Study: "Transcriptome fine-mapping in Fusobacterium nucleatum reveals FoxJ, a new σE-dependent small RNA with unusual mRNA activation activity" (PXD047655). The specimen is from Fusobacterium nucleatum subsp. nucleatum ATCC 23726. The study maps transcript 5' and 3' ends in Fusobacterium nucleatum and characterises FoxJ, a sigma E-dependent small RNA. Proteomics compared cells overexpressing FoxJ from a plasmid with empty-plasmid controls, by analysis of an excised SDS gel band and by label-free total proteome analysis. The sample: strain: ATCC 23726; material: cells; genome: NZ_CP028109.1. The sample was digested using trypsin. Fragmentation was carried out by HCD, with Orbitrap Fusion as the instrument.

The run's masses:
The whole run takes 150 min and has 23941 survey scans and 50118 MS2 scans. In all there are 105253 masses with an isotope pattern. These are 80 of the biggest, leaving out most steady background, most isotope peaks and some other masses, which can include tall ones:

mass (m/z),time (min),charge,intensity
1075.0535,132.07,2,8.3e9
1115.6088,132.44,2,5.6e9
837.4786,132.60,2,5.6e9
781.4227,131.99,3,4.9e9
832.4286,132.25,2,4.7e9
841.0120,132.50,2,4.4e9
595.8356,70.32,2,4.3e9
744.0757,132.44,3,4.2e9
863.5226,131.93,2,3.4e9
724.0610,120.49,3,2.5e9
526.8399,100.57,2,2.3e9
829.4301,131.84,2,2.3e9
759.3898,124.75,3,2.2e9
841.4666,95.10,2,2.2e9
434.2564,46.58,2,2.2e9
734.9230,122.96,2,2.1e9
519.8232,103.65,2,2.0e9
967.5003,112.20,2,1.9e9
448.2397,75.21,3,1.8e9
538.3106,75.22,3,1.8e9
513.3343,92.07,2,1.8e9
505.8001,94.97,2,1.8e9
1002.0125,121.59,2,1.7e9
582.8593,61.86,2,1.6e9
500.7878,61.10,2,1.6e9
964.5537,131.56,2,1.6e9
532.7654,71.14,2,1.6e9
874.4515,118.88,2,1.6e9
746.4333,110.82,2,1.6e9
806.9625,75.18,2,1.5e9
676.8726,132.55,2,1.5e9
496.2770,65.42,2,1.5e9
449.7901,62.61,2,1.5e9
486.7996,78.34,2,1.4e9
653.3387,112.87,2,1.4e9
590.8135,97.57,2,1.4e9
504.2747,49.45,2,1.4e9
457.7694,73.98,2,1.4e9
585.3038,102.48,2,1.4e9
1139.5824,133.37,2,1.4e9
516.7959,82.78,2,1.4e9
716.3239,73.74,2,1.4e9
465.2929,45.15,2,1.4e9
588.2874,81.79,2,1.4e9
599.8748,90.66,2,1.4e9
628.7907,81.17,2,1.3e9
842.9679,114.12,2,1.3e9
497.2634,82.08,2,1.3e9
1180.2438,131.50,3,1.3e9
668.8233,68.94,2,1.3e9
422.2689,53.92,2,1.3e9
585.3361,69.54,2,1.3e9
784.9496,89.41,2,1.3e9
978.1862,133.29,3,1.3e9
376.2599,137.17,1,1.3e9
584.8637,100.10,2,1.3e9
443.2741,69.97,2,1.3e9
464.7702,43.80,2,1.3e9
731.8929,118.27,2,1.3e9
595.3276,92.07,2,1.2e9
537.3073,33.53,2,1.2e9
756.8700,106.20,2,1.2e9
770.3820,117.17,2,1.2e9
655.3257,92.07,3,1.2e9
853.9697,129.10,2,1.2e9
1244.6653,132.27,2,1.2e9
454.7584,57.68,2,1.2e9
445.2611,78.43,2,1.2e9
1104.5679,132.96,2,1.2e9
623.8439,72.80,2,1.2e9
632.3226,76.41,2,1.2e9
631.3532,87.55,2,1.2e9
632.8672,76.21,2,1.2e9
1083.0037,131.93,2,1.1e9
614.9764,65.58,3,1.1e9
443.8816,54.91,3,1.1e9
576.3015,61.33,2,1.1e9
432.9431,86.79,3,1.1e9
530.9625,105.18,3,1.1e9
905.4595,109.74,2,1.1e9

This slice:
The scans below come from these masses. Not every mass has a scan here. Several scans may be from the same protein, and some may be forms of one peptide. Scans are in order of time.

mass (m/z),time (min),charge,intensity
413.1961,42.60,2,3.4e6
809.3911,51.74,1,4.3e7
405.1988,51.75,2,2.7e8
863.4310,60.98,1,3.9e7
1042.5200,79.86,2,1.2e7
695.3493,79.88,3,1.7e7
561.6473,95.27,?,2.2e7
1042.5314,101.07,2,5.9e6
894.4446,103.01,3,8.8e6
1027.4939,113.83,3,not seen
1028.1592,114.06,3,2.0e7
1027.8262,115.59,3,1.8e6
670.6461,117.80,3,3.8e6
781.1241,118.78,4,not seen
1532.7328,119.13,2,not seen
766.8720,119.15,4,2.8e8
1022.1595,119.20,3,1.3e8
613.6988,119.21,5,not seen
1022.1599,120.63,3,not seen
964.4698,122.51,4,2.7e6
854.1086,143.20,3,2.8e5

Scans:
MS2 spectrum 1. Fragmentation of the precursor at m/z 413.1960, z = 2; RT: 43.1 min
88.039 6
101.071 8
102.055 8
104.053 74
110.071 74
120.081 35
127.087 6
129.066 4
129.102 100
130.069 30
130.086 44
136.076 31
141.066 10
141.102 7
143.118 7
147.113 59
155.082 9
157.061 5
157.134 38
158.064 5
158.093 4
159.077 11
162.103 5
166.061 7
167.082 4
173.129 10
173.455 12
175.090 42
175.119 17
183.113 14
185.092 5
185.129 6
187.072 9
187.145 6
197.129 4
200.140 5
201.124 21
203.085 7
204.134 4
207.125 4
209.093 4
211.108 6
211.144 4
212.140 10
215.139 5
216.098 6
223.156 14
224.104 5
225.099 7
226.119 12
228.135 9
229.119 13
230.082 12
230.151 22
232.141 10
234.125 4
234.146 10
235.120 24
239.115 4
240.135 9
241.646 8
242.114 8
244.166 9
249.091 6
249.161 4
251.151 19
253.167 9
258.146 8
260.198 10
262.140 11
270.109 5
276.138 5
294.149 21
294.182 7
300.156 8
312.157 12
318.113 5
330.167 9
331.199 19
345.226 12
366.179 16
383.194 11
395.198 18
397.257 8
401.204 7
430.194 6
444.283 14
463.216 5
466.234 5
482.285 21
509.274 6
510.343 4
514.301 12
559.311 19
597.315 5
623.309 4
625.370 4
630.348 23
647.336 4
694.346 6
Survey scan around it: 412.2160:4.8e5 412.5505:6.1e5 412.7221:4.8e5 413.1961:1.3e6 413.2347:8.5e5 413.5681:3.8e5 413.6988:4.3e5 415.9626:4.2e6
Fragment ions:
- 129.102: y1-H2O
- 104.053: immonium M
- 147.113: y1
- 130.086: y1-NH3
- 175.090: a2
- 630.348: y6-CH4SO
- 230.151: y2-CH4SO
- 294.149: y2
- 331.199: y3-CH4SO
- 559.311: y5-CH4SO
- 395.198: y3
- 444.283: y4-CH4SO
- 312.157: y5^2+
- 330.167: DLT internal
- 300.156: ADL internal
- 203.085: b2
- 401.204: ADLT internal
- 88.039: immonium D
- 694.346: y6
- 276.138: y2-H2O
- 318.113: b3
- 623.309: y5
Putative peptide: MADLTM(+15.99)K (prob. 99%)
Source protein: Acetyl-CoA C-acetyltransferase (atoB, D5RE94)

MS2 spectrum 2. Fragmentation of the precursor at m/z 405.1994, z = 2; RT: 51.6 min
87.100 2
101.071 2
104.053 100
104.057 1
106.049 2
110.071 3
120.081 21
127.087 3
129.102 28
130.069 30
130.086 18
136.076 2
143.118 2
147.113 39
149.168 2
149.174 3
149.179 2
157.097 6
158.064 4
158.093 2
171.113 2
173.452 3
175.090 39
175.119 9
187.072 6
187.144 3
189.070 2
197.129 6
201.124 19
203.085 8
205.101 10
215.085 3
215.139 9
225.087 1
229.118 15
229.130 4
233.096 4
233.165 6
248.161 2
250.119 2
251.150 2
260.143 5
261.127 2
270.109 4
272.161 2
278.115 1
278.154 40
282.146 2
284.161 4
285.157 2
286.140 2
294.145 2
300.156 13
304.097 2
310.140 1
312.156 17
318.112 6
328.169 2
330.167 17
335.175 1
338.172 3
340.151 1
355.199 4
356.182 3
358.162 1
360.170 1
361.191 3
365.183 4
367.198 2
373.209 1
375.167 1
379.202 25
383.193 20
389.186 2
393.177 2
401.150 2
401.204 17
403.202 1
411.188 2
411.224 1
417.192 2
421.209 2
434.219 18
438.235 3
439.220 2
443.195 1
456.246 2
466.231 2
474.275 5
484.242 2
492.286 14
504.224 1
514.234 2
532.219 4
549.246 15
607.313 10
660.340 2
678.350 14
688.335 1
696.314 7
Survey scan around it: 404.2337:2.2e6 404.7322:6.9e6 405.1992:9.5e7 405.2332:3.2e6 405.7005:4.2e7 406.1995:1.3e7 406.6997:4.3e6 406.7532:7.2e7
Compared with scan 1, this peptide measures about 15.99 Da lighter. Shared peaks include that scan's b2, b3 and y1. Shifted by that mass: scan 1's y2 to 278.154, y3 to 379.202, y5 to 607.313, y6 to 678.350.
Fragment ions:
- 104.053: immonium M
- 278.154: y2
- 147.113: y1
- 175.090: a2
- 129.102: y1-H2O
- 379.202: y3
- 201.124: DL-CO internal
- 130.086: y1-NH3
- 401.204: ADLT internal
- 312.156: DLT-H2O internal
- 330.167: DLT internal
- 229.118: DL internal
- 492.286: y4
- 678.350: y6
- 300.156: ADL internal
- 205.101: TM-CO internal
- 607.313: y5
- 215.139: LT internal
- 203.085: b2
- 318.112: b3
- 197.129: LT-H2O internal
- 187.072: AD internal
- 260.143: y2-H2O
- 474.275: y4-H2O
- 233.096: TM internal
- 215.085: TM-H2O internal
- 187.144: LT-CO internal
- 361.191: y3-H2O
- 660.340: y6-H2O
- 514.234: b5-H2O
- 261.127: y2-NH3
Putative peptide: MADLTMK (prob. 99%)
Source protein: Acetyl-CoA C-acetyltransferase (atoB, D5RE94)

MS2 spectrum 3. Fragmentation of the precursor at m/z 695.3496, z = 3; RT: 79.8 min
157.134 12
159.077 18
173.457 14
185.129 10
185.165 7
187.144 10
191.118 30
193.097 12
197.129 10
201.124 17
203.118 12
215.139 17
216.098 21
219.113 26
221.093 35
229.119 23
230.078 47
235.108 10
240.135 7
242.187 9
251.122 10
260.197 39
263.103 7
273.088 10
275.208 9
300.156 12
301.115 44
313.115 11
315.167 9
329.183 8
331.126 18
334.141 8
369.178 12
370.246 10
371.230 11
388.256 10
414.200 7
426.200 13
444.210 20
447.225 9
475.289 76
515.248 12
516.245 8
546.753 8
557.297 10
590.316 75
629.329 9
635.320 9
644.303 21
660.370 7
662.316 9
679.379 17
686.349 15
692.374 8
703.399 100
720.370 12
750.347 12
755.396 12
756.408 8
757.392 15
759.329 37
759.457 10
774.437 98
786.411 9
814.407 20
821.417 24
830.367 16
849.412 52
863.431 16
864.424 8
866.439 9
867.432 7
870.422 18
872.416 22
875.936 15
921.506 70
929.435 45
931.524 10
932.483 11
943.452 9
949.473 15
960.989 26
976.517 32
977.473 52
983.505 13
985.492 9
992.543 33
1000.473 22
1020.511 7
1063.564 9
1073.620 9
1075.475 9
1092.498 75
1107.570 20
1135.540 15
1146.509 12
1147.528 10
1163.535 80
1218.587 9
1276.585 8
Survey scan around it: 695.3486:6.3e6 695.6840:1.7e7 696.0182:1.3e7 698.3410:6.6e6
Fragment ions:
- 703.399: y6
- 774.437: y7
- 1163.535: b10
- 475.289: y4
- 1092.498: b9
- 590.316: y5
- 921.506: y8
- 849.412: b7
- 977.473: b8
- 260.197: y2
- 221.093: b2
- 992.543: y9
- 191.118: AF-CO internal
- 960.989: y17^2+
- 219.113: AF internal
- 821.417: a7
- 229.119: LD internal
- 216.098: SQ internal
- 444.210: LDSQ internal
- 1107.570: y10
- 331.126: DSQ internal
- 215.139: IT internal
- 201.124: LD-CO internal
- 875.936: y15^2+
- 1135.540: a10
- 949.473: a8
- 193.097: a2
- 157.134: AL-CO internal
- 720.370: b6
- 300.156: ALD internal
- 1146.509: b10-NH3
- 313.115: DSQ-H2O internal
- 371.230: y3-NH3
- 932.483: y16^2+
- 370.246: y3-H2O
- 197.129: IT-H2O internal
- 388.256: y3
- 187.144: IT-CO internal
- 185.129: AL internal
- 1075.475: b9-NH3
- 242.187: y2-H2O
- 447.225: FALD internal
- 516.245: TREE internal
- 692.374: a6
- 546.753: b9^2+
- 329.183: SQL internal
- 334.141: DAF internal
Putative peptide: YGITREEQDAFALDSQLK (prob. 99%)
Source protein: Acetyl-CoA C-acetyltransferase (atoB, D5RE94)
Likely also present: DNAILLDC(+57.02)NTLK (2+, m/z 695.36): b2 230.078, b3 301.115, b4 414.200, y5 635.320, y6 750.347, b7 755.396, y7 863.431, y8 976.517

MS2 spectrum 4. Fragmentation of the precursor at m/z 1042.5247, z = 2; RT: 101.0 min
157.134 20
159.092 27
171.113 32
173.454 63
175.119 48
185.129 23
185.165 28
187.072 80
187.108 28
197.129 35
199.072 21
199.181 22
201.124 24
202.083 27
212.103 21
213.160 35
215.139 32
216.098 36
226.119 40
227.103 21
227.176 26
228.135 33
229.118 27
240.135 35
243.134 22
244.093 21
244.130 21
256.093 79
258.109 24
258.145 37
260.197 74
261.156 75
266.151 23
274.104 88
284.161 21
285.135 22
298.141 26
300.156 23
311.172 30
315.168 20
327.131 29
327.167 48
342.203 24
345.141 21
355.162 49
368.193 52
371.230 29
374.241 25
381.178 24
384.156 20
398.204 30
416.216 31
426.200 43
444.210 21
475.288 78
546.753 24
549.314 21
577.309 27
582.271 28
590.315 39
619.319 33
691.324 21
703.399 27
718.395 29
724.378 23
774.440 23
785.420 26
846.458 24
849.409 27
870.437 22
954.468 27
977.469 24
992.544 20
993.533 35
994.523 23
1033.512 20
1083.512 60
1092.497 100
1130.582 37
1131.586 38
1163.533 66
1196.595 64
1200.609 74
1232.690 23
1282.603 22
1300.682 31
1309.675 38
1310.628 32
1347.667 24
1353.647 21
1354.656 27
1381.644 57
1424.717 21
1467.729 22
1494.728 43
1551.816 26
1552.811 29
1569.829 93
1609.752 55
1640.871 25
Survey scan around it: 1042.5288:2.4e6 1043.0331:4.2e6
The same neutral mass as scan 3, at another charge, but 21 min later. Shared peaks include scan 3's b9^2+, b10, y2, y4, y5, y6, y7 and y9.
Fragment ions:
- 1092.497: b9
- 475.288: y4
- 260.197: y2
- 1163.533: b10
- 1381.644: b12
- 1609.752: b14
- 1494.728: b13
- 590.315: y5
- 371.230: y3-NH3
- 582.271: b10^2+
- 703.399: y6
- 1354.656: a12 iso1
- 849.409: b7
- 546.753: b9^2+
- 977.469: b8
- 774.440: y7
- 300.156: ALD internal
- 1353.647: a12
- 691.324: b12^2+
- 992.544: y9
- 1033.512: precursor-H2O^2+
Putative peptide: YGITREEQDAFALDSQLK (prob. 90%)
Source protein: Acetyl-CoA C-acetyltransferase (atoB, D5RE94)
Likely also present: GESVAAPTAGLHFTEELLNK (2+, m/z 1042.54): b2 187.072, y2 261.156, b3 274.104, y3 374.241, b5 444.210, y7 846.458, y8 993.533, y9 1130.582, y14 1569.829, y15 1640.871

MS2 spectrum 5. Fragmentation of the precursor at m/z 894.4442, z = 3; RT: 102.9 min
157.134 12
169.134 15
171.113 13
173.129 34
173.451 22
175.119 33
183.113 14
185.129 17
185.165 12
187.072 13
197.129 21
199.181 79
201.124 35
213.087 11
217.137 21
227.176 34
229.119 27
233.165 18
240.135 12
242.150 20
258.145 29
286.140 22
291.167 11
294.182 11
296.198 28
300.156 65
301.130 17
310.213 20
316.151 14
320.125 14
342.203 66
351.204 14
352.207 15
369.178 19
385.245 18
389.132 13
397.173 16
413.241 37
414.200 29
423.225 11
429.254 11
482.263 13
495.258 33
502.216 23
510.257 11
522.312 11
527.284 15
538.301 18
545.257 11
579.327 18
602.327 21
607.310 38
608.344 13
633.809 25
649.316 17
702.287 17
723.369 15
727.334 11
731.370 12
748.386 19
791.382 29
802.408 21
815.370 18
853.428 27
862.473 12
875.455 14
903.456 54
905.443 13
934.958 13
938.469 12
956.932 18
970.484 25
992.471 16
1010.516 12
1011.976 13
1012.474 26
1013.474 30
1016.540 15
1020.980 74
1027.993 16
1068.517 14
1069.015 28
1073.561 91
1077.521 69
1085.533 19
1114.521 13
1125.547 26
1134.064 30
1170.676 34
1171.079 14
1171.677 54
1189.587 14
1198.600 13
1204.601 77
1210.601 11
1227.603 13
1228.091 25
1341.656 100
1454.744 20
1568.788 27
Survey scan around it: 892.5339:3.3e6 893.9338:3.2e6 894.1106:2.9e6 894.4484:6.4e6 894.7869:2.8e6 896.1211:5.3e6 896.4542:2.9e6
Fragment ions:
- 1341.656: y12
- 1073.561: y10
- 199.181: a2
- 1204.601: y11
- 342.203: b3
- 300.156: LDA internal
- 903.456: y8
- 413.241: b4
- 227.176: b2
- 175.119: y1
- 853.428: y15^2+
- 1568.788: y14
- 1228.091: y22^2+
- 970.484: y17^2+
- 802.408: y7
- 602.327: y5
- 1454.744: y13
- 385.245: a4
- 1027.993: y18^2+
- 1016.540: y9
- 1189.587: b22^2+
- 934.958: y16^2+
- 1227.603: b11
- 731.370: y6
Putative peptide: ILDALTDAYHNIHMGITAENIAER (prob. 90%)
Source protein: Acetyl-CoA C-acetyltransferase (atoB, D5RE94)

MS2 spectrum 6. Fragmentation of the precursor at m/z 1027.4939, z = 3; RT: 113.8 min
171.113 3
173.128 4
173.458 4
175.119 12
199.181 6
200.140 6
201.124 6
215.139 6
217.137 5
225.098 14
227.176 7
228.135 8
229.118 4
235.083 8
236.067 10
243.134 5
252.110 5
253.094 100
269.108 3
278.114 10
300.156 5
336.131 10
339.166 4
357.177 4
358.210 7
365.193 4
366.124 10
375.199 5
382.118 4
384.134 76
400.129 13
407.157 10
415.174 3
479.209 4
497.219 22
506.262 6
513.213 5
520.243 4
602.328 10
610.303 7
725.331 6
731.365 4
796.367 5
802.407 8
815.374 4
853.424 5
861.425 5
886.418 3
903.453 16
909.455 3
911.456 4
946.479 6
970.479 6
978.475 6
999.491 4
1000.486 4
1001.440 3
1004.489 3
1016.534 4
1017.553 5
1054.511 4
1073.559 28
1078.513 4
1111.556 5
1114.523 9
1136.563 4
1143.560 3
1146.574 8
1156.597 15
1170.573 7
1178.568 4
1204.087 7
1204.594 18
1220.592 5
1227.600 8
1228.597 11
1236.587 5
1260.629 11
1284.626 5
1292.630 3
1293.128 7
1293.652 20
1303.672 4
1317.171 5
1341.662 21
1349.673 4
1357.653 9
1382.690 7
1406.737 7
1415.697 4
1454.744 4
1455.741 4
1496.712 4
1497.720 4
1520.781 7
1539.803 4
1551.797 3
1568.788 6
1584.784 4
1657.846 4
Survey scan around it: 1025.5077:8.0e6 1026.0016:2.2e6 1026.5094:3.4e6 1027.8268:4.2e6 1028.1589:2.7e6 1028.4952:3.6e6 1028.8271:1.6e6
Relative to scan 5, this peptide measures about 399.15 Da heavier. The peaks in common include that scan's y1, y5, y6, y7, y8, y9 and y10.
Fragment ions:
- 253.094: b2
- 384.134: b3
- 1073.559: y10
- 497.219: b4
- 1293.652: y12-CH4SO
- 903.453: y8
- 1156.597: y11-CH4SO
- 225.098: a2
- 175.119: y1
- 1260.629: y23-CH4SO^2+
- 366.124: b3-H2O
- 602.328: y5
- 1357.653: y12
- 802.407: y7
- 228.135: NI internal
- 235.083: b2-H2O
- 1146.574: y21-CH4SO^2+
- 227.176: IL internal
- 1293.128: y23^2+ iso1
- 1520.781: y14-CH4SO
- 1406.737: y13-CH4SO
- 610.303: b5
- 725.331: b6
- 978.475: y17^2+
- 946.479: y17-CH4SO^2+
- 201.124: LD-CO internal
- 200.140: NI-CO internal
- 215.139: LT internal
- 199.181: IL-CO internal
- 861.425: y15^2+
- 375.199: y3
- 1220.592: y11
- 300.156: LDA internal
- 796.367: b7
- 252.110: HN internal
- 365.193: HNI internal
- 357.177: ENI internal
- 1016.534: y9
- 731.365: y6
- 1584.784: y14
- 339.166: ENI-H2O internal
- 1657.846: y15-CH4SO
- 479.209: b4-H2O
- 1178.568: y21^2+
- 229.118: LD internal
- 1292.630: y23^2+
- 269.108: HM internal
- 909.455: b8
- 171.113: GI internal
- 415.174: YHN internal
Putative peptide: DHMILDALTDAYHNIHM(+15.99)GITAENIAER (prob. 95%)
Source protein: Acetyl-CoA C-acetyltransferase (atoB, D5RE94)

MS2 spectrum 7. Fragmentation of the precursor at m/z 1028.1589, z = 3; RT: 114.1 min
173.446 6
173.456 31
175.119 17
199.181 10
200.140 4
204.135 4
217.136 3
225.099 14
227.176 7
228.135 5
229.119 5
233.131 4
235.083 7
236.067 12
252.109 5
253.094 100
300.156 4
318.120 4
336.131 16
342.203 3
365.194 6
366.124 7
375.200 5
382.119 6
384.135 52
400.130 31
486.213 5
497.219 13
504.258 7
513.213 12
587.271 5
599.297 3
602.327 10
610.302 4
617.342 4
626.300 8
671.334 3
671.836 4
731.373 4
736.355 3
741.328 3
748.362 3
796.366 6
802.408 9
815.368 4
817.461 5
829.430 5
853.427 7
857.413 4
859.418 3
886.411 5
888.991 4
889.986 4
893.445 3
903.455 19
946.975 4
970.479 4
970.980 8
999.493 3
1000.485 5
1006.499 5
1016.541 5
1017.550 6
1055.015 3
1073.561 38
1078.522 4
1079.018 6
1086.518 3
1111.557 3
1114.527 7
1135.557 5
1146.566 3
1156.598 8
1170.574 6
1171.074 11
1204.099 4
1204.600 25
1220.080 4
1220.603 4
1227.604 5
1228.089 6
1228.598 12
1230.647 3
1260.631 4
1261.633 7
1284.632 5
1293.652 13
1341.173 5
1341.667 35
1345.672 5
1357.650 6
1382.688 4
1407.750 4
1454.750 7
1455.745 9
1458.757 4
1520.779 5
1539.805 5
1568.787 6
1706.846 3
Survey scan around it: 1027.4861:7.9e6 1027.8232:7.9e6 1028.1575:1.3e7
Fragment ions:
- 253.094: b2
- 1073.561: y10
- 1341.667: y12
- 400.130: b3
- 1204.600: y11
- 903.455: y8
- 175.119: y1
- 336.131: b3-CH4SO
- 225.099: a2
- 513.213: b4
- 1228.598: y22^2+ iso1
- 1171.074: y21^2+ iso1
- 602.327: y5
- 199.181: IL-CO internal
- 1455.745: y13 iso1
- 802.408: y7
- 970.980: y17^2+ iso1
- 626.300: b5
- 853.427: y15^2+
- 235.083: b2-H2O
- 227.176: IL internal
- 1454.750: y13
- 1568.787: y14
- 1228.089: y22^2+
- 1017.550: y9 iso1
- 1170.574: y21^2+
- 382.119: b3-H2O
- 1079.018: y19^2+ iso1
- 365.194: HNI internal
- 1284.632: y23^2+
- 1016.541: y9
- 228.135: NI internal
- 1341.173: y24^2+
- 486.213: AYHN internal
- 229.119: LD internal
- 252.109: HN internal
- 375.200: y3
- 731.373: y6
- 970.479: y17^2+
- 300.156: LDA internal
- 1078.522: y19^2+
- 671.836: y12^2+ iso1
- 200.140: NI-CO internal
- 748.362: b7-CH4SO
- 671.334: y12^2+
- 342.203: ILD internal
- 741.328: b6
Putative peptide: DHM(+15.99)ILDALTDAYHNIHMGITAENIAER picked at isotope +2 (prob. 99%)
Source protein: Acetyl-CoA C-acetyltransferase (atoB, D5RE94)

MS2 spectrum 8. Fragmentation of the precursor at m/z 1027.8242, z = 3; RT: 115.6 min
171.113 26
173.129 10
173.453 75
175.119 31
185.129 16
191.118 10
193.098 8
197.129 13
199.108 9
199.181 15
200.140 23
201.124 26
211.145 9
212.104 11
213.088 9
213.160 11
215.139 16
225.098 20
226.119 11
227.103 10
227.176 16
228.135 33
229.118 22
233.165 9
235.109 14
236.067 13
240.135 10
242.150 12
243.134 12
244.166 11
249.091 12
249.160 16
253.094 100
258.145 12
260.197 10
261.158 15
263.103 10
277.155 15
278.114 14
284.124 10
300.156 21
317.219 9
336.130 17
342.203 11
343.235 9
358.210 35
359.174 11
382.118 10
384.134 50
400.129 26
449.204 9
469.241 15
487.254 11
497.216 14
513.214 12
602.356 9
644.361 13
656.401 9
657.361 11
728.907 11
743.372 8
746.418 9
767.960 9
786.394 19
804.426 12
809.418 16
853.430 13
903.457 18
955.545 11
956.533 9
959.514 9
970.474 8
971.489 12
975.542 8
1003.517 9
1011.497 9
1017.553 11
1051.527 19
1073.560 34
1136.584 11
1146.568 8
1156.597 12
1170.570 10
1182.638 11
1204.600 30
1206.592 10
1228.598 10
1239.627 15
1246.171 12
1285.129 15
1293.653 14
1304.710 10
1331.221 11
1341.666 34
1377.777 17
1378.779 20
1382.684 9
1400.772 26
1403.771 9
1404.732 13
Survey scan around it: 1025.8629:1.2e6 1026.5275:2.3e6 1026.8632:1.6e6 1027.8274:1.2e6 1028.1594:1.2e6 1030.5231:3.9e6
Fragment ions:
- 253.094: b2
- 1073.560: y10
- 1341.666: y12
- 175.119: y1
- 1204.600: y11
- 400.129: b3
- 300.156: LDA internal
- 225.098: a2
- 903.457: y8
- 336.130: b3-CH4SO
- 853.430: y15^2+
- 513.214: b4
- 342.203: ILD internal
- 382.118: b3-H2O
- 1170.570: y21^2+
- 970.474: y17^2+
Putative peptide: DHM(+15.99)ILDALTDAYHNIHMGITAENIAER picked at isotope +1 (prob. 90%)
Source protein: Acetyl-CoA C-acetyltransferase (atoB, D5RE94)

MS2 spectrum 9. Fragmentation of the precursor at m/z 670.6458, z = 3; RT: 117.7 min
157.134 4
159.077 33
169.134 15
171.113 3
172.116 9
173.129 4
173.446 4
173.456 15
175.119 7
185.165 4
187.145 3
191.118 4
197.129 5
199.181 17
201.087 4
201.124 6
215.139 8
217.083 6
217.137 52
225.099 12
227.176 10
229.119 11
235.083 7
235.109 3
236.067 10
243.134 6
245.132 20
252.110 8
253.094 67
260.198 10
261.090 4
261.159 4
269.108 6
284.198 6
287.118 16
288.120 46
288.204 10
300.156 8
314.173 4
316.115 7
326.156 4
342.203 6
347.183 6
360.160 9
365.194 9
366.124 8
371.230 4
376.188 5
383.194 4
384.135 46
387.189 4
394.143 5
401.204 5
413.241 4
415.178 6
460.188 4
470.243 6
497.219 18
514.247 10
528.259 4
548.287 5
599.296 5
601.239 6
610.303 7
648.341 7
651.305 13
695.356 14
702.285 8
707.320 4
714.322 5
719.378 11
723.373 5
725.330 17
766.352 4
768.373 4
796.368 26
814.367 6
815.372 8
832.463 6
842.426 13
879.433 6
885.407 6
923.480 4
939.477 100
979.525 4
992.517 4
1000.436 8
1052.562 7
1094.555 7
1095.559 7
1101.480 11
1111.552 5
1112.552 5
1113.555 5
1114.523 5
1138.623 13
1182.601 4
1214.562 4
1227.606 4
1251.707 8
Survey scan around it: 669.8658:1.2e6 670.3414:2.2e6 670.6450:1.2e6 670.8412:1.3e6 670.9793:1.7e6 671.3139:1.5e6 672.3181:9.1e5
Against scan 6, the neutral mass is about 1070.54 Da lighter. The peaks in common include that scan's b2, b3, b4, b5, b6 and b7. Shifted by that mass, divided by the ion's charge: scan 6's y14 to 514.247 (y4 here), y15^2+ to 326.156 (y5^2+ here).
Fragment ions:
- 253.094: b2
- 384.135: b3
- 288.120: TDA internal
- 796.368: b7
- 497.219: b4
- 725.330: b6
- 287.118: y2
- 651.305: y5
- 225.099: a2
- 1101.480: y9
- 514.247: y4
- 365.194: HNI internal
- 1000.436: y8
- 300.156: LDA internal
- 366.124: b3-H2O
- 610.303: b5
- 235.083: b2-H2O
- 885.407: y7
- 342.203: ILD internal
- 269.108: y2-H2O
- 814.367: y6
- 401.204: DALT internal
- 528.259: YHNI internal
- 413.241: ILDA internal
- 707.320: b6-H2O
- 768.373: a7
- 326.156: y5^2+
- 1214.562: y10
Putative peptide: DHMILDALTDAYHNIHM (prob. 99%)
Source protein: Acetyl-CoA C-acetyltransferase (atoB, D5RE94)

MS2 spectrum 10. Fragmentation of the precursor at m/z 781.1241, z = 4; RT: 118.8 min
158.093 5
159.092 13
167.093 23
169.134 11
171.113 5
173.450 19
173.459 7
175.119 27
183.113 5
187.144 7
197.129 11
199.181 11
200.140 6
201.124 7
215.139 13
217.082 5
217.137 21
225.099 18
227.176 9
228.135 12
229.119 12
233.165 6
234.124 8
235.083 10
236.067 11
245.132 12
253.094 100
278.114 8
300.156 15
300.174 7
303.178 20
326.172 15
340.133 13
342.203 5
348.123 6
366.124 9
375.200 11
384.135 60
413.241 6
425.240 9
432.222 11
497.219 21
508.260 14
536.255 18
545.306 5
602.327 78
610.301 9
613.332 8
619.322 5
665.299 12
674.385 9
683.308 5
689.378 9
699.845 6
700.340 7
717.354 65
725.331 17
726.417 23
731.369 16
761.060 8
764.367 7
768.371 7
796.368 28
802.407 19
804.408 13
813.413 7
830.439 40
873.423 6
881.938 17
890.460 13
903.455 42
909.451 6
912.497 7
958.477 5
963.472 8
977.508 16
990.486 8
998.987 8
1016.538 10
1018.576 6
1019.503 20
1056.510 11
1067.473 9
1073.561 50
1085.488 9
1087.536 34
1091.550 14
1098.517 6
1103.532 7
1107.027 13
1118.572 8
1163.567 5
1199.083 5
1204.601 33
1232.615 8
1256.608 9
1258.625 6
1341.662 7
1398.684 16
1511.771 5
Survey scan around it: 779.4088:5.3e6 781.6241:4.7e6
Against scan 6, the neutral mass is about 41.01 Da heavier. The peaks in common include that scan's y1, y3, y5, y6, y7, y8, y9 and y10. Moved by the same mass, divided by the ion's charge: that scan's y12 to 1398.684, y15^2+ to 881.938, y17^2+ to 998.987, y21^2+ to 1199.083.
Fragment ions:
- 253.094: b2
- 602.327: y5
- 384.135: b3
- 1073.561: y10
- 903.455: y8
- 1204.601: y11
- 796.368: b7
- 175.119: y1
- 497.219: b4
- 217.137: MI-CO internal
- 802.407: y7
- 225.099: a2
- 725.331: b6
- 881.938: y15^2+
- 1398.684: y12
- 731.369: y6
- 300.156: LDA internal
- 1107.027: y19^2+
- 215.139: LT internal
- 804.408: y14-H2O^2+
- 245.132: MI internal
- 228.135: NI internal
- 229.119: LD internal
- 1056.510: y18^2+
- 197.129: LT-H2O internal
- 199.181: IL-CO internal
- 375.200: y3
- 1016.538: y9
- 235.083: b2-H2O
- 366.124: b3-H2O
- 227.176: IL internal
- 610.301: b5
- 1256.608: y22^2+
- 998.987: y17^2+
- 963.472: y16^2+
- 768.371: a7
- 187.144: LT-CO internal
- 201.124: LD-CO internal
- 813.413: y14^2+
- 909.451: b8
- 699.845: y12^2+
- 413.241: ILDA internal
- 873.423: y15-NH3^2+
- 200.140: NI-CO internal
- 1098.517: y19-NH3^2+
- 1511.771: y13
- 217.082: TD internal
- 1163.567: y20^2+
- 171.113: GI internal
- 1199.083: y21^2+
- 342.203: ILD internal
- 158.093: y1-NH3
Putative peptide: DHMILDALTDAYHNIH(+57.02)MGITAENIAER (prob. 90%)
Source protein: Acetyl-CoA C-acetyltransferase (atoB, D5RE94)

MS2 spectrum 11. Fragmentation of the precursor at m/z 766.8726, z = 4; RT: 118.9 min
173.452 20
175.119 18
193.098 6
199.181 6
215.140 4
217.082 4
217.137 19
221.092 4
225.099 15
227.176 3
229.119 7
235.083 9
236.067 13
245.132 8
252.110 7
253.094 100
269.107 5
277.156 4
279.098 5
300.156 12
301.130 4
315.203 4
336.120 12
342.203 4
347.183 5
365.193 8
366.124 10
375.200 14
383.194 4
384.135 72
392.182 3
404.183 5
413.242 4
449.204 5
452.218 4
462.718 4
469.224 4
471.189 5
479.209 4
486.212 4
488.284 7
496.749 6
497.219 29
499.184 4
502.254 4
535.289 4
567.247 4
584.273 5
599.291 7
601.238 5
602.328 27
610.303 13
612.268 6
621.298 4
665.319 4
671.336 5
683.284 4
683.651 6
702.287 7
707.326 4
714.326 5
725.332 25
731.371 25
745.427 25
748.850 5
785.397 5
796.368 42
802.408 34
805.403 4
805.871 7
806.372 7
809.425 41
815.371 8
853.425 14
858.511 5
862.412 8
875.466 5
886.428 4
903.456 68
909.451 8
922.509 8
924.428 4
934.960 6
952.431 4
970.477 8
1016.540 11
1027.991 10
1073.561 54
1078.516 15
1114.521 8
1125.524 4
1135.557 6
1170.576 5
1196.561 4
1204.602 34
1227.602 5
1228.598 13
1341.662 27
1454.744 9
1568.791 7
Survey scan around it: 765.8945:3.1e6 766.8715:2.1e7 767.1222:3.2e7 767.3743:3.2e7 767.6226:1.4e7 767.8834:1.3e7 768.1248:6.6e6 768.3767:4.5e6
Relative to scan 10, this peptide measures about 57.01 Da lighter. The peaks in common include scan 10's y3, y5, y6, y7, y8, y9, y10 and y11. Shifted by that mass, divided by the ion's charge: scan 10's y12 to 1341.662, y12^2+ to 671.336, y13 to 1454.744, y15^2+ to 853.425, y16^2+ to 934.960.
Fragment ions:
- 253.094: b2
- 384.135: b3
- 903.456: y8
- 1073.561: y10
- 796.368: b7
- 1204.602: y11
- 802.408: y7
- 497.219: b4
- 602.328: y5
- 1341.662: y12
- 731.371: y6
- 725.332: b6
- 217.137: MI-CO internal
- 175.119: y1
- 1078.516: y19^2+
- 225.099: a2
- 853.425: y15^2+
- 375.200: y3
- 610.303: b5
- 300.156: LDA internal
- 1016.540: y9
- 366.124: b3-H2O
- 1027.991: y18^2+
- 1454.744: y13
- 235.083: b2-H2O
- 909.451: b8
- 245.132: MI internal
- 970.477: y17^2+
- 862.412: b15^2+
- 365.193: HNI internal
- 488.284: y4
- 806.372: b14^2+ iso1
- 1568.791: y14
- 229.119: LD internal
- 252.110: HN internal
- 805.871: b14^2+
- 496.749: b9-H2O^2+
- 683.651: b18^3+
- 199.181: IL-CO internal
- 934.960: y16^2+
- 671.336: y12^2+
- 748.850: b13^2+
- 269.107: HM internal
- 1170.576: y21^2+
- 342.203: ILD internal
- 486.212: AYHN internal
- 469.224: a4
- 502.254: HNIH internal
- 886.428: y8-NH3
- 1125.524: b10
- 301.130: YH internal
- 1196.561: b11
- 413.242: ILDA internal
- 217.082: TD internal
- 707.326: b6-H2O
- 215.140: LT internal
- 479.209: b4-H2O
- 227.176: IL internal
Putative peptide: DHMILDALTDAYHNIHMGITAENIAER (prob. 99%)
Source protein: Acetyl-CoA C-acetyltransferase (atoB, D5RE94)

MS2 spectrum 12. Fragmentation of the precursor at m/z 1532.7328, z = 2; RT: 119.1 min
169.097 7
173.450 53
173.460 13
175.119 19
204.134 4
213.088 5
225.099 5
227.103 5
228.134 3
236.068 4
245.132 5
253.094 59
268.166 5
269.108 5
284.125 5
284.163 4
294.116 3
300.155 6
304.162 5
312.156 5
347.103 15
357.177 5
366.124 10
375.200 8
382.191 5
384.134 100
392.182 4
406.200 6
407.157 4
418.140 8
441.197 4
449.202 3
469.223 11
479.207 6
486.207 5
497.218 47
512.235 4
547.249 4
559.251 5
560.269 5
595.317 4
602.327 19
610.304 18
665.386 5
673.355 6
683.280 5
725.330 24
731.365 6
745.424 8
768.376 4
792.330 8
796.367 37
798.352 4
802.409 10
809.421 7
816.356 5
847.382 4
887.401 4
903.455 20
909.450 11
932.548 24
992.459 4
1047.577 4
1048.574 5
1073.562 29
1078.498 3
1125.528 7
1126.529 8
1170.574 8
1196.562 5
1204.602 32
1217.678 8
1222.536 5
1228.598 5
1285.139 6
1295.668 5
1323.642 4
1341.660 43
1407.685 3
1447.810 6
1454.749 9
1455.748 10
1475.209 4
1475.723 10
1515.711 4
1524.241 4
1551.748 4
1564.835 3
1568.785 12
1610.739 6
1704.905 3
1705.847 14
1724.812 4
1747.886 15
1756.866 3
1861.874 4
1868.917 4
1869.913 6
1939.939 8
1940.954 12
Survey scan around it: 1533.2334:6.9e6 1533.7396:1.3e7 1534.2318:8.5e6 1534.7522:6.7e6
The same neutral mass as scan 11, at another charge and at about the same time. Recurring here: that scan's y7, y8, y10, y11, y12, y13, y14 and y21^2+.
Fragment ions:
- 384.134: b3
- 253.094: b2
- 497.218: b4
- 1341.660: y12
- 796.367: b7
- 1204.602: y11
- 1073.562: y10
- 725.330: b6
- 903.455: y8
- 175.119: y1
- 602.327: y5
- 610.304: b5
- 1705.847: y15
- 1568.785: y14
- 1940.954: y17 iso1
- 909.450: b8
- 469.223: a4
- 1455.748: y13 iso1
- 802.409: y7
- 366.124: b3-H2O
- 1454.749: y13
- 1939.939: y17
- 1126.529: b10 iso1
- 375.200: y3
- 1170.574: y21^2+
- 1125.528: b10
- 479.207: b4-H2O
- 1869.913: y16 iso1
- 1610.739: b14
- 731.365: y6
- 300.155: LDA internal
- 269.108: HM internal
- 225.099: a2
- 382.191: HMI internal
- 1196.562: b11
- 245.132: MI internal
- 357.177: ENI internal
- 304.162: y2
- 486.207: AYHN internal
- 768.376: a7
- 1551.748: y14-NH3
- 1868.917: y16
- 1323.642: y12-H2O
- 228.134: NI internal
Putative peptide: DHMILDALTDAYHNIHMGITAENIAER (prob. 99%)
Source protein: Acetyl-CoA C-acetyltransferase (atoB, D5RE94)

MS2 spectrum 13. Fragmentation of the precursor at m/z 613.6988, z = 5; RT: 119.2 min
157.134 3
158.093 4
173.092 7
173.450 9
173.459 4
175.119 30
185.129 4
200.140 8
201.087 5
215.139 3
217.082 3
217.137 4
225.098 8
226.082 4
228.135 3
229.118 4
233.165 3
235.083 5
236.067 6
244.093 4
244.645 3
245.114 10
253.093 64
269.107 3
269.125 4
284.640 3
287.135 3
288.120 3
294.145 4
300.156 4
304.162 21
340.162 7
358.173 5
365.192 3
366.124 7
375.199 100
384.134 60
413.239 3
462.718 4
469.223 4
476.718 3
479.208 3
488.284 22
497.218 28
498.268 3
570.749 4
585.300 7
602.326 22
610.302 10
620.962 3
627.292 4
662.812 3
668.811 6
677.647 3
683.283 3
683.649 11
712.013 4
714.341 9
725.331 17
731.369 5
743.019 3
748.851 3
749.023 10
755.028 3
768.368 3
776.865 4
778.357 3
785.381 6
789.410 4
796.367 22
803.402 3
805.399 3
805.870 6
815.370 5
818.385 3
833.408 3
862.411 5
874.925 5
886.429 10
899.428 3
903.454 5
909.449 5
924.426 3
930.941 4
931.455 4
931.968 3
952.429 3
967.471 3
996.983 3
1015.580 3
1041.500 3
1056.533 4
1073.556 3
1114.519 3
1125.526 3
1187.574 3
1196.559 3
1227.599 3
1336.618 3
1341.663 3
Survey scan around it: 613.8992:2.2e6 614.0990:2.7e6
The same neutral mass as scan 11, in a different charge state and at about the same time. The peaks in common include scan 11's y1, y3, y4, y5, y6, y8, y10 and y12.
Fragment ions:
- 375.199: y3
- 253.093: b2
- 384.134: b3
- 175.119: y1
- 497.218: b4
- 488.284: y4
- 602.326: y5
- 796.367: b7
- 304.162: y2
- 725.331: b6
- 683.649: b18^3+
- 610.302: b5
- 886.429: y8-NH3
- 714.341: y6-NH3
- 225.098: a2
- 200.140: NI-CO internal
- 585.300: y5-NH3
- 173.092: TA internal
- 366.124: b3-H2O
- 805.870: b14^2+
- 785.381: y7-NH3
- 201.087: AE internal
- 731.369: y6
- 909.449: b8
- 862.411: b15^2+
- 235.083: b2-H2O
- 903.454: y8
- 358.173: y3-NH3
- 1056.533: y10-NH3
- 469.223: a4
- 158.093: y1-NH3
- 185.129: AL internal
- 300.156: LDA internal
- 226.082: EN-H2O internal
- 930.941: b16^2+
- 229.118: LD internal
- 244.093: EN internal
- 620.962: b16^3+
- 228.135: NI internal
- 157.134: AL-CO internal
- 1196.559: b11
- 269.107: HM internal
- 1073.556: y10
- 768.368: a7
- 217.082: TD internal
- 1187.574: y11-NH3
- 287.135: y2-NH3
- 215.139: LT internal
- 778.357: b7-H2O
- 413.239: ILDA internal
- 288.120: TDA internal
- 244.645: y4^2+
- 365.192: HNI internal
- 755.028: b20^3+
- 1125.526: b10
- 479.208: b4-H2O
- 748.851: b13^2+
- 1341.663: y12
Putative peptide: DHMILDALTDAYHNIHMGITAENIAER (prob. 99%)
Source protein: Acetyl-CoA C-acetyltransferase (atoB, D5RE94)

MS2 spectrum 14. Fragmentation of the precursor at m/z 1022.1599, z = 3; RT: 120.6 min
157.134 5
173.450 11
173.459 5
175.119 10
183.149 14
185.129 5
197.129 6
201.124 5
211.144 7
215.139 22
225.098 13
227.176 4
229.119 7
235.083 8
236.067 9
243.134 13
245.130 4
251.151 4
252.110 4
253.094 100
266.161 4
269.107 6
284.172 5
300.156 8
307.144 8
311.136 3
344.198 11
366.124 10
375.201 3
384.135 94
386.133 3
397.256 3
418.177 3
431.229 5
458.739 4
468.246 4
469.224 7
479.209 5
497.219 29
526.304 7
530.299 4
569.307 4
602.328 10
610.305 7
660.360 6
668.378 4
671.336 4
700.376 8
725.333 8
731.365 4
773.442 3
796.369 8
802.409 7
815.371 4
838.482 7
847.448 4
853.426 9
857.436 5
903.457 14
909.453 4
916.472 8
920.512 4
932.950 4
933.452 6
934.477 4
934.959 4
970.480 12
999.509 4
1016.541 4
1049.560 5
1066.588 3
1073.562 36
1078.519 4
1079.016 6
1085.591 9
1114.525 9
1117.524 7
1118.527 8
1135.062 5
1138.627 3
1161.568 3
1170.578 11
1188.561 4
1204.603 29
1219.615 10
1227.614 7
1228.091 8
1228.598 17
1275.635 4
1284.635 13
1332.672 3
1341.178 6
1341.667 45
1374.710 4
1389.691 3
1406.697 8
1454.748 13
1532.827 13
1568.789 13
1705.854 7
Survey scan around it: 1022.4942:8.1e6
Same neutral mass as scan 13, in a different charge state. The peaks in common include that scan's b8, y1, y3, y5, y6, y8, y10 and y12.
Fragment ions:
- 253.094: b2
- 384.135: b3
- 1341.667: y12
- 1073.562: y10
- 497.219: b4
- 1204.603: y11
- 215.139: LT internal
- 1228.598: y22^2+ iso1
- 903.457: y8
- 1454.748: y13
- 1284.635: y23^2+
- 225.098: a2
- 1568.789: y14
- 970.480: y17^2+
- 1170.578: y21^2+
- 366.124: b3-H2O
- 175.119: y1
- 602.328: y5
- 853.426: y15^2+
- 796.369: b7
- 725.333: b6
- 1228.091: y22^2+
- 300.156: LDA internal
- 235.083: b2-H2O
- 1406.697: y25^2+
- 229.119: LD internal
- 610.305: b5
- 802.409: y7
- 469.224: a4
- 1705.854: y15
- 1341.178: y24^2+
- 197.129: LT-H2O internal
- 1079.016: y19^2+ iso1
- 269.107: HM internal
- 201.124: LD-CO internal
- 1135.062: y20^2+
- 185.129: AL internal
- 157.134: AL-CO internal
- 479.209: b4-H2O
- 1016.541: y9
- 227.176: IL internal
- 252.110: HN internal
- 251.151: IH internal
- 1275.635: y23-H2O^2+
- 909.453: b8
- 934.959: y16^2+
- 1078.519: y19^2+
- 671.336: y12^2+
- 999.509: y9-NH3
- 731.365: y6
- 1161.568: y21-H2O^2+
- 375.201: y3
- 1332.672: y24-NH3^2+
Putative peptide: DHMILDALTDAYHNIHMGITAENIAER (prob. 99%)
Source protein: Acetyl-CoA C-acetyltransferase (atoB, D5RE94)

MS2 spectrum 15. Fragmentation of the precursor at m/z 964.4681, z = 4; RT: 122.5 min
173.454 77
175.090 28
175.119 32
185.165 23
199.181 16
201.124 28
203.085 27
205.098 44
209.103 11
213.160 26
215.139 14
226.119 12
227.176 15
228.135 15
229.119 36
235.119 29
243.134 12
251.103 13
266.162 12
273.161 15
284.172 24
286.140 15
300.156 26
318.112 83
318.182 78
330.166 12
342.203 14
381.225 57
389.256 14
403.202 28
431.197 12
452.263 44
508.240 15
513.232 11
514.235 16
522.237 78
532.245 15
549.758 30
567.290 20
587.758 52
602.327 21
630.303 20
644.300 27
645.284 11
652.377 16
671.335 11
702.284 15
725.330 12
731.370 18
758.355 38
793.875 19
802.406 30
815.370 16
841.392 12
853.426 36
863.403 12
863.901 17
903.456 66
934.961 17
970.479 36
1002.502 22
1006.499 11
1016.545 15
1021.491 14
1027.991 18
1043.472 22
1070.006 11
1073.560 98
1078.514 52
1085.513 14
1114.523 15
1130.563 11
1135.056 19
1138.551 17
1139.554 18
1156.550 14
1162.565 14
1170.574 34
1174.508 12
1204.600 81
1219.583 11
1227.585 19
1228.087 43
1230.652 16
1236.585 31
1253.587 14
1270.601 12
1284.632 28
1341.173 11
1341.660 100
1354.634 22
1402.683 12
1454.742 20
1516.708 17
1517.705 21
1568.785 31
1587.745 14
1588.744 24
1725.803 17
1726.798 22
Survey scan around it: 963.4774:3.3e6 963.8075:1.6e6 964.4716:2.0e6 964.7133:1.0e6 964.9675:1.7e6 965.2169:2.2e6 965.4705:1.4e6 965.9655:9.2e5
Compared with scan 10, the neutral mass is about 733.38 Da heavier. Shared peaks include scan 10's y1, y5, y6, y7, y8, y9, y10 and y11.
Fragment ions:
- 1341.660: y12
- 1073.560: y10
- 318.112: b3
- 1204.600: y11
- 522.237: b9^2+
- 903.456: y8
- 1078.514: y19^2+
- 587.758: b10^2+
- 1228.087: y22^2+
- 758.355: b13^2+
- 853.426: y15^2+
- 229.119: DL internal
- 970.479: y17^2+
- 1170.574: y21^2+
- 175.119: y1
- 1568.785: y14
- 802.406: y7
- 175.090: a2
- 403.202: a4
- 1284.632: y23^2+
- 201.124: DL-CO internal
- 203.085: b2
- 644.300: b11^2+
- 300.156: ADL internal
- 1043.472: b9
- 602.327: y5
- 1454.742: y13
- 1227.585: b33^3+
- 793.875: b14^2+
- 1135.056: y20^2+
- 1027.991: y18^2+
- 731.370: y6
- 934.961: y16^2+
- 514.235: b5-H2O
- 199.181: IL-CO internal
- 228.135: NI internal
- 227.176: IL internal
- 1016.545: y9
- 532.245: b5
- 215.139: LT internal
- 342.203: ILD internal
- 330.166: DLT internal
- 1174.508: b10
- 431.197: b4
- 1219.583: y22-NH3^2+
- 1070.006: y19-NH3^2+
- 1341.173: y24^2+
- 671.335: y12^2+
- 513.232: b9-H2O^2+
Putative peptide: MADLTMKDHMILDALTDAYHNIHMGITAENIAER (prob. 99%)
Source protein: Acetyl-CoA C-acetyltransferase (atoB, D5RE94)

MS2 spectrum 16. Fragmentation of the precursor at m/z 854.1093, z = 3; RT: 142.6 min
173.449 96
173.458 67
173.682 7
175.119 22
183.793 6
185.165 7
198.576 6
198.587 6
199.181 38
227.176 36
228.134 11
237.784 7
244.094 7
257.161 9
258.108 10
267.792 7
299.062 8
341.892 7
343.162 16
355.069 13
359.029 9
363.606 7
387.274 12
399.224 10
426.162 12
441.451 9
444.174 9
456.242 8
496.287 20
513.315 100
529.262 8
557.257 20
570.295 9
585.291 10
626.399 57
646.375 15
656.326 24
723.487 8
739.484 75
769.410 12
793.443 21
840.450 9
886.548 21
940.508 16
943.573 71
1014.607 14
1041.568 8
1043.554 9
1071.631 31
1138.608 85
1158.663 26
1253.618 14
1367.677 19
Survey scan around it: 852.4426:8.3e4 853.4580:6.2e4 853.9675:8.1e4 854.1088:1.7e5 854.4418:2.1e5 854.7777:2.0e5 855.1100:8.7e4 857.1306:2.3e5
Fragment ions:
- 513.315: y5
- 739.484: y7
- 943.573: y9
- 626.399: y6
- 199.181: IL-CO internal
- 227.176: IL internal
- 1071.631: y11
- 1158.663: y12
- 656.326: b7
- 175.119: y1
- 886.548: y8
- 557.257: b6
- 496.287: y5-NH3
- 1014.607: y10
- 769.410: b8
- 426.162: b5-H2O
- 258.108: b3
- 399.224: ADLV internal
- 840.450: b9
- 257.161: y5^2+
- 444.174: b5
- 529.262: a6
Putative peptide: AGEADLVIAGGTESMSGAGFILPGAIR (prob. 99%)
Source protein: Acetyl-CoA C-acetyltransferase (atoB, D5RE94)

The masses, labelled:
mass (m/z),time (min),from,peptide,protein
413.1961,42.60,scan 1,MADLTM(+15.99)K,atoB
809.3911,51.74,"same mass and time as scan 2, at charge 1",MADLTMK,atoB
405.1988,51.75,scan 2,MADLTMK,atoB
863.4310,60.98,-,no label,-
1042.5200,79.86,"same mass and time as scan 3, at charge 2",YGITREEQDAFALDSQLK,atoB
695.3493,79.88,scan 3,YGITREEQDAFALDSQLK,atoB
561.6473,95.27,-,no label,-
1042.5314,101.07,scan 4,YGITREEQDAFALDSQLK,atoB
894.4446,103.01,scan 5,ILDALTDAYHNIHMGITAENIAER,atoB
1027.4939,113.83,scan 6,DHMILDALTDAYHNIHM(+15.99)GITAENIAER,atoB
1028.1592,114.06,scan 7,DHM(+15.99)ILDALTDAYHNIHMGITAENIAER picked at isotope +2,atoB
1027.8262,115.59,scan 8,DHM(+15.99)ILDALTDAYHNIHMGITAENIAER picked at isotope +1,atoB
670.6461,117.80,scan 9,DHMILDALTDAYHNIHM,atoB
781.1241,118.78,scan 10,DHMILDALTDAYHNIH(+57.02)MGITAENIAER,atoB
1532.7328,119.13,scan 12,DHMILDALTDAYHNIHMGITAENIAER,atoB
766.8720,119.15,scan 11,DHMILDALTDAYHNIHMGITAENIAER,atoB
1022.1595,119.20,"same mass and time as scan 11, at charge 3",DHMILDALTDAYHNIHMGITAENIAER,atoB
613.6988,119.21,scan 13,DHMILDALTDAYHNIHMGITAENIAER,atoB
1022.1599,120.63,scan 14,DHMILDALTDAYHNIHMGITAENIAER,atoB
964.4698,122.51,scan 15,MADLTMKDHMILDALTDAYHNIHMGITAENIAER,atoB
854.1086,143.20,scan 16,AGEADLVIAGGTESMSGAGFILPGAIR,atoB

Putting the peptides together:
- Scans 1, 2, 3, 4, 5, 6, 7, 8, 9, 10, 11, 12, 13, 14, 15 and 16: 7 peptides of Acetyl-CoA C-acetyltransferase (atoB, D5RE94). These scans cover residues 104-130 and 135-186 of its 402 residues.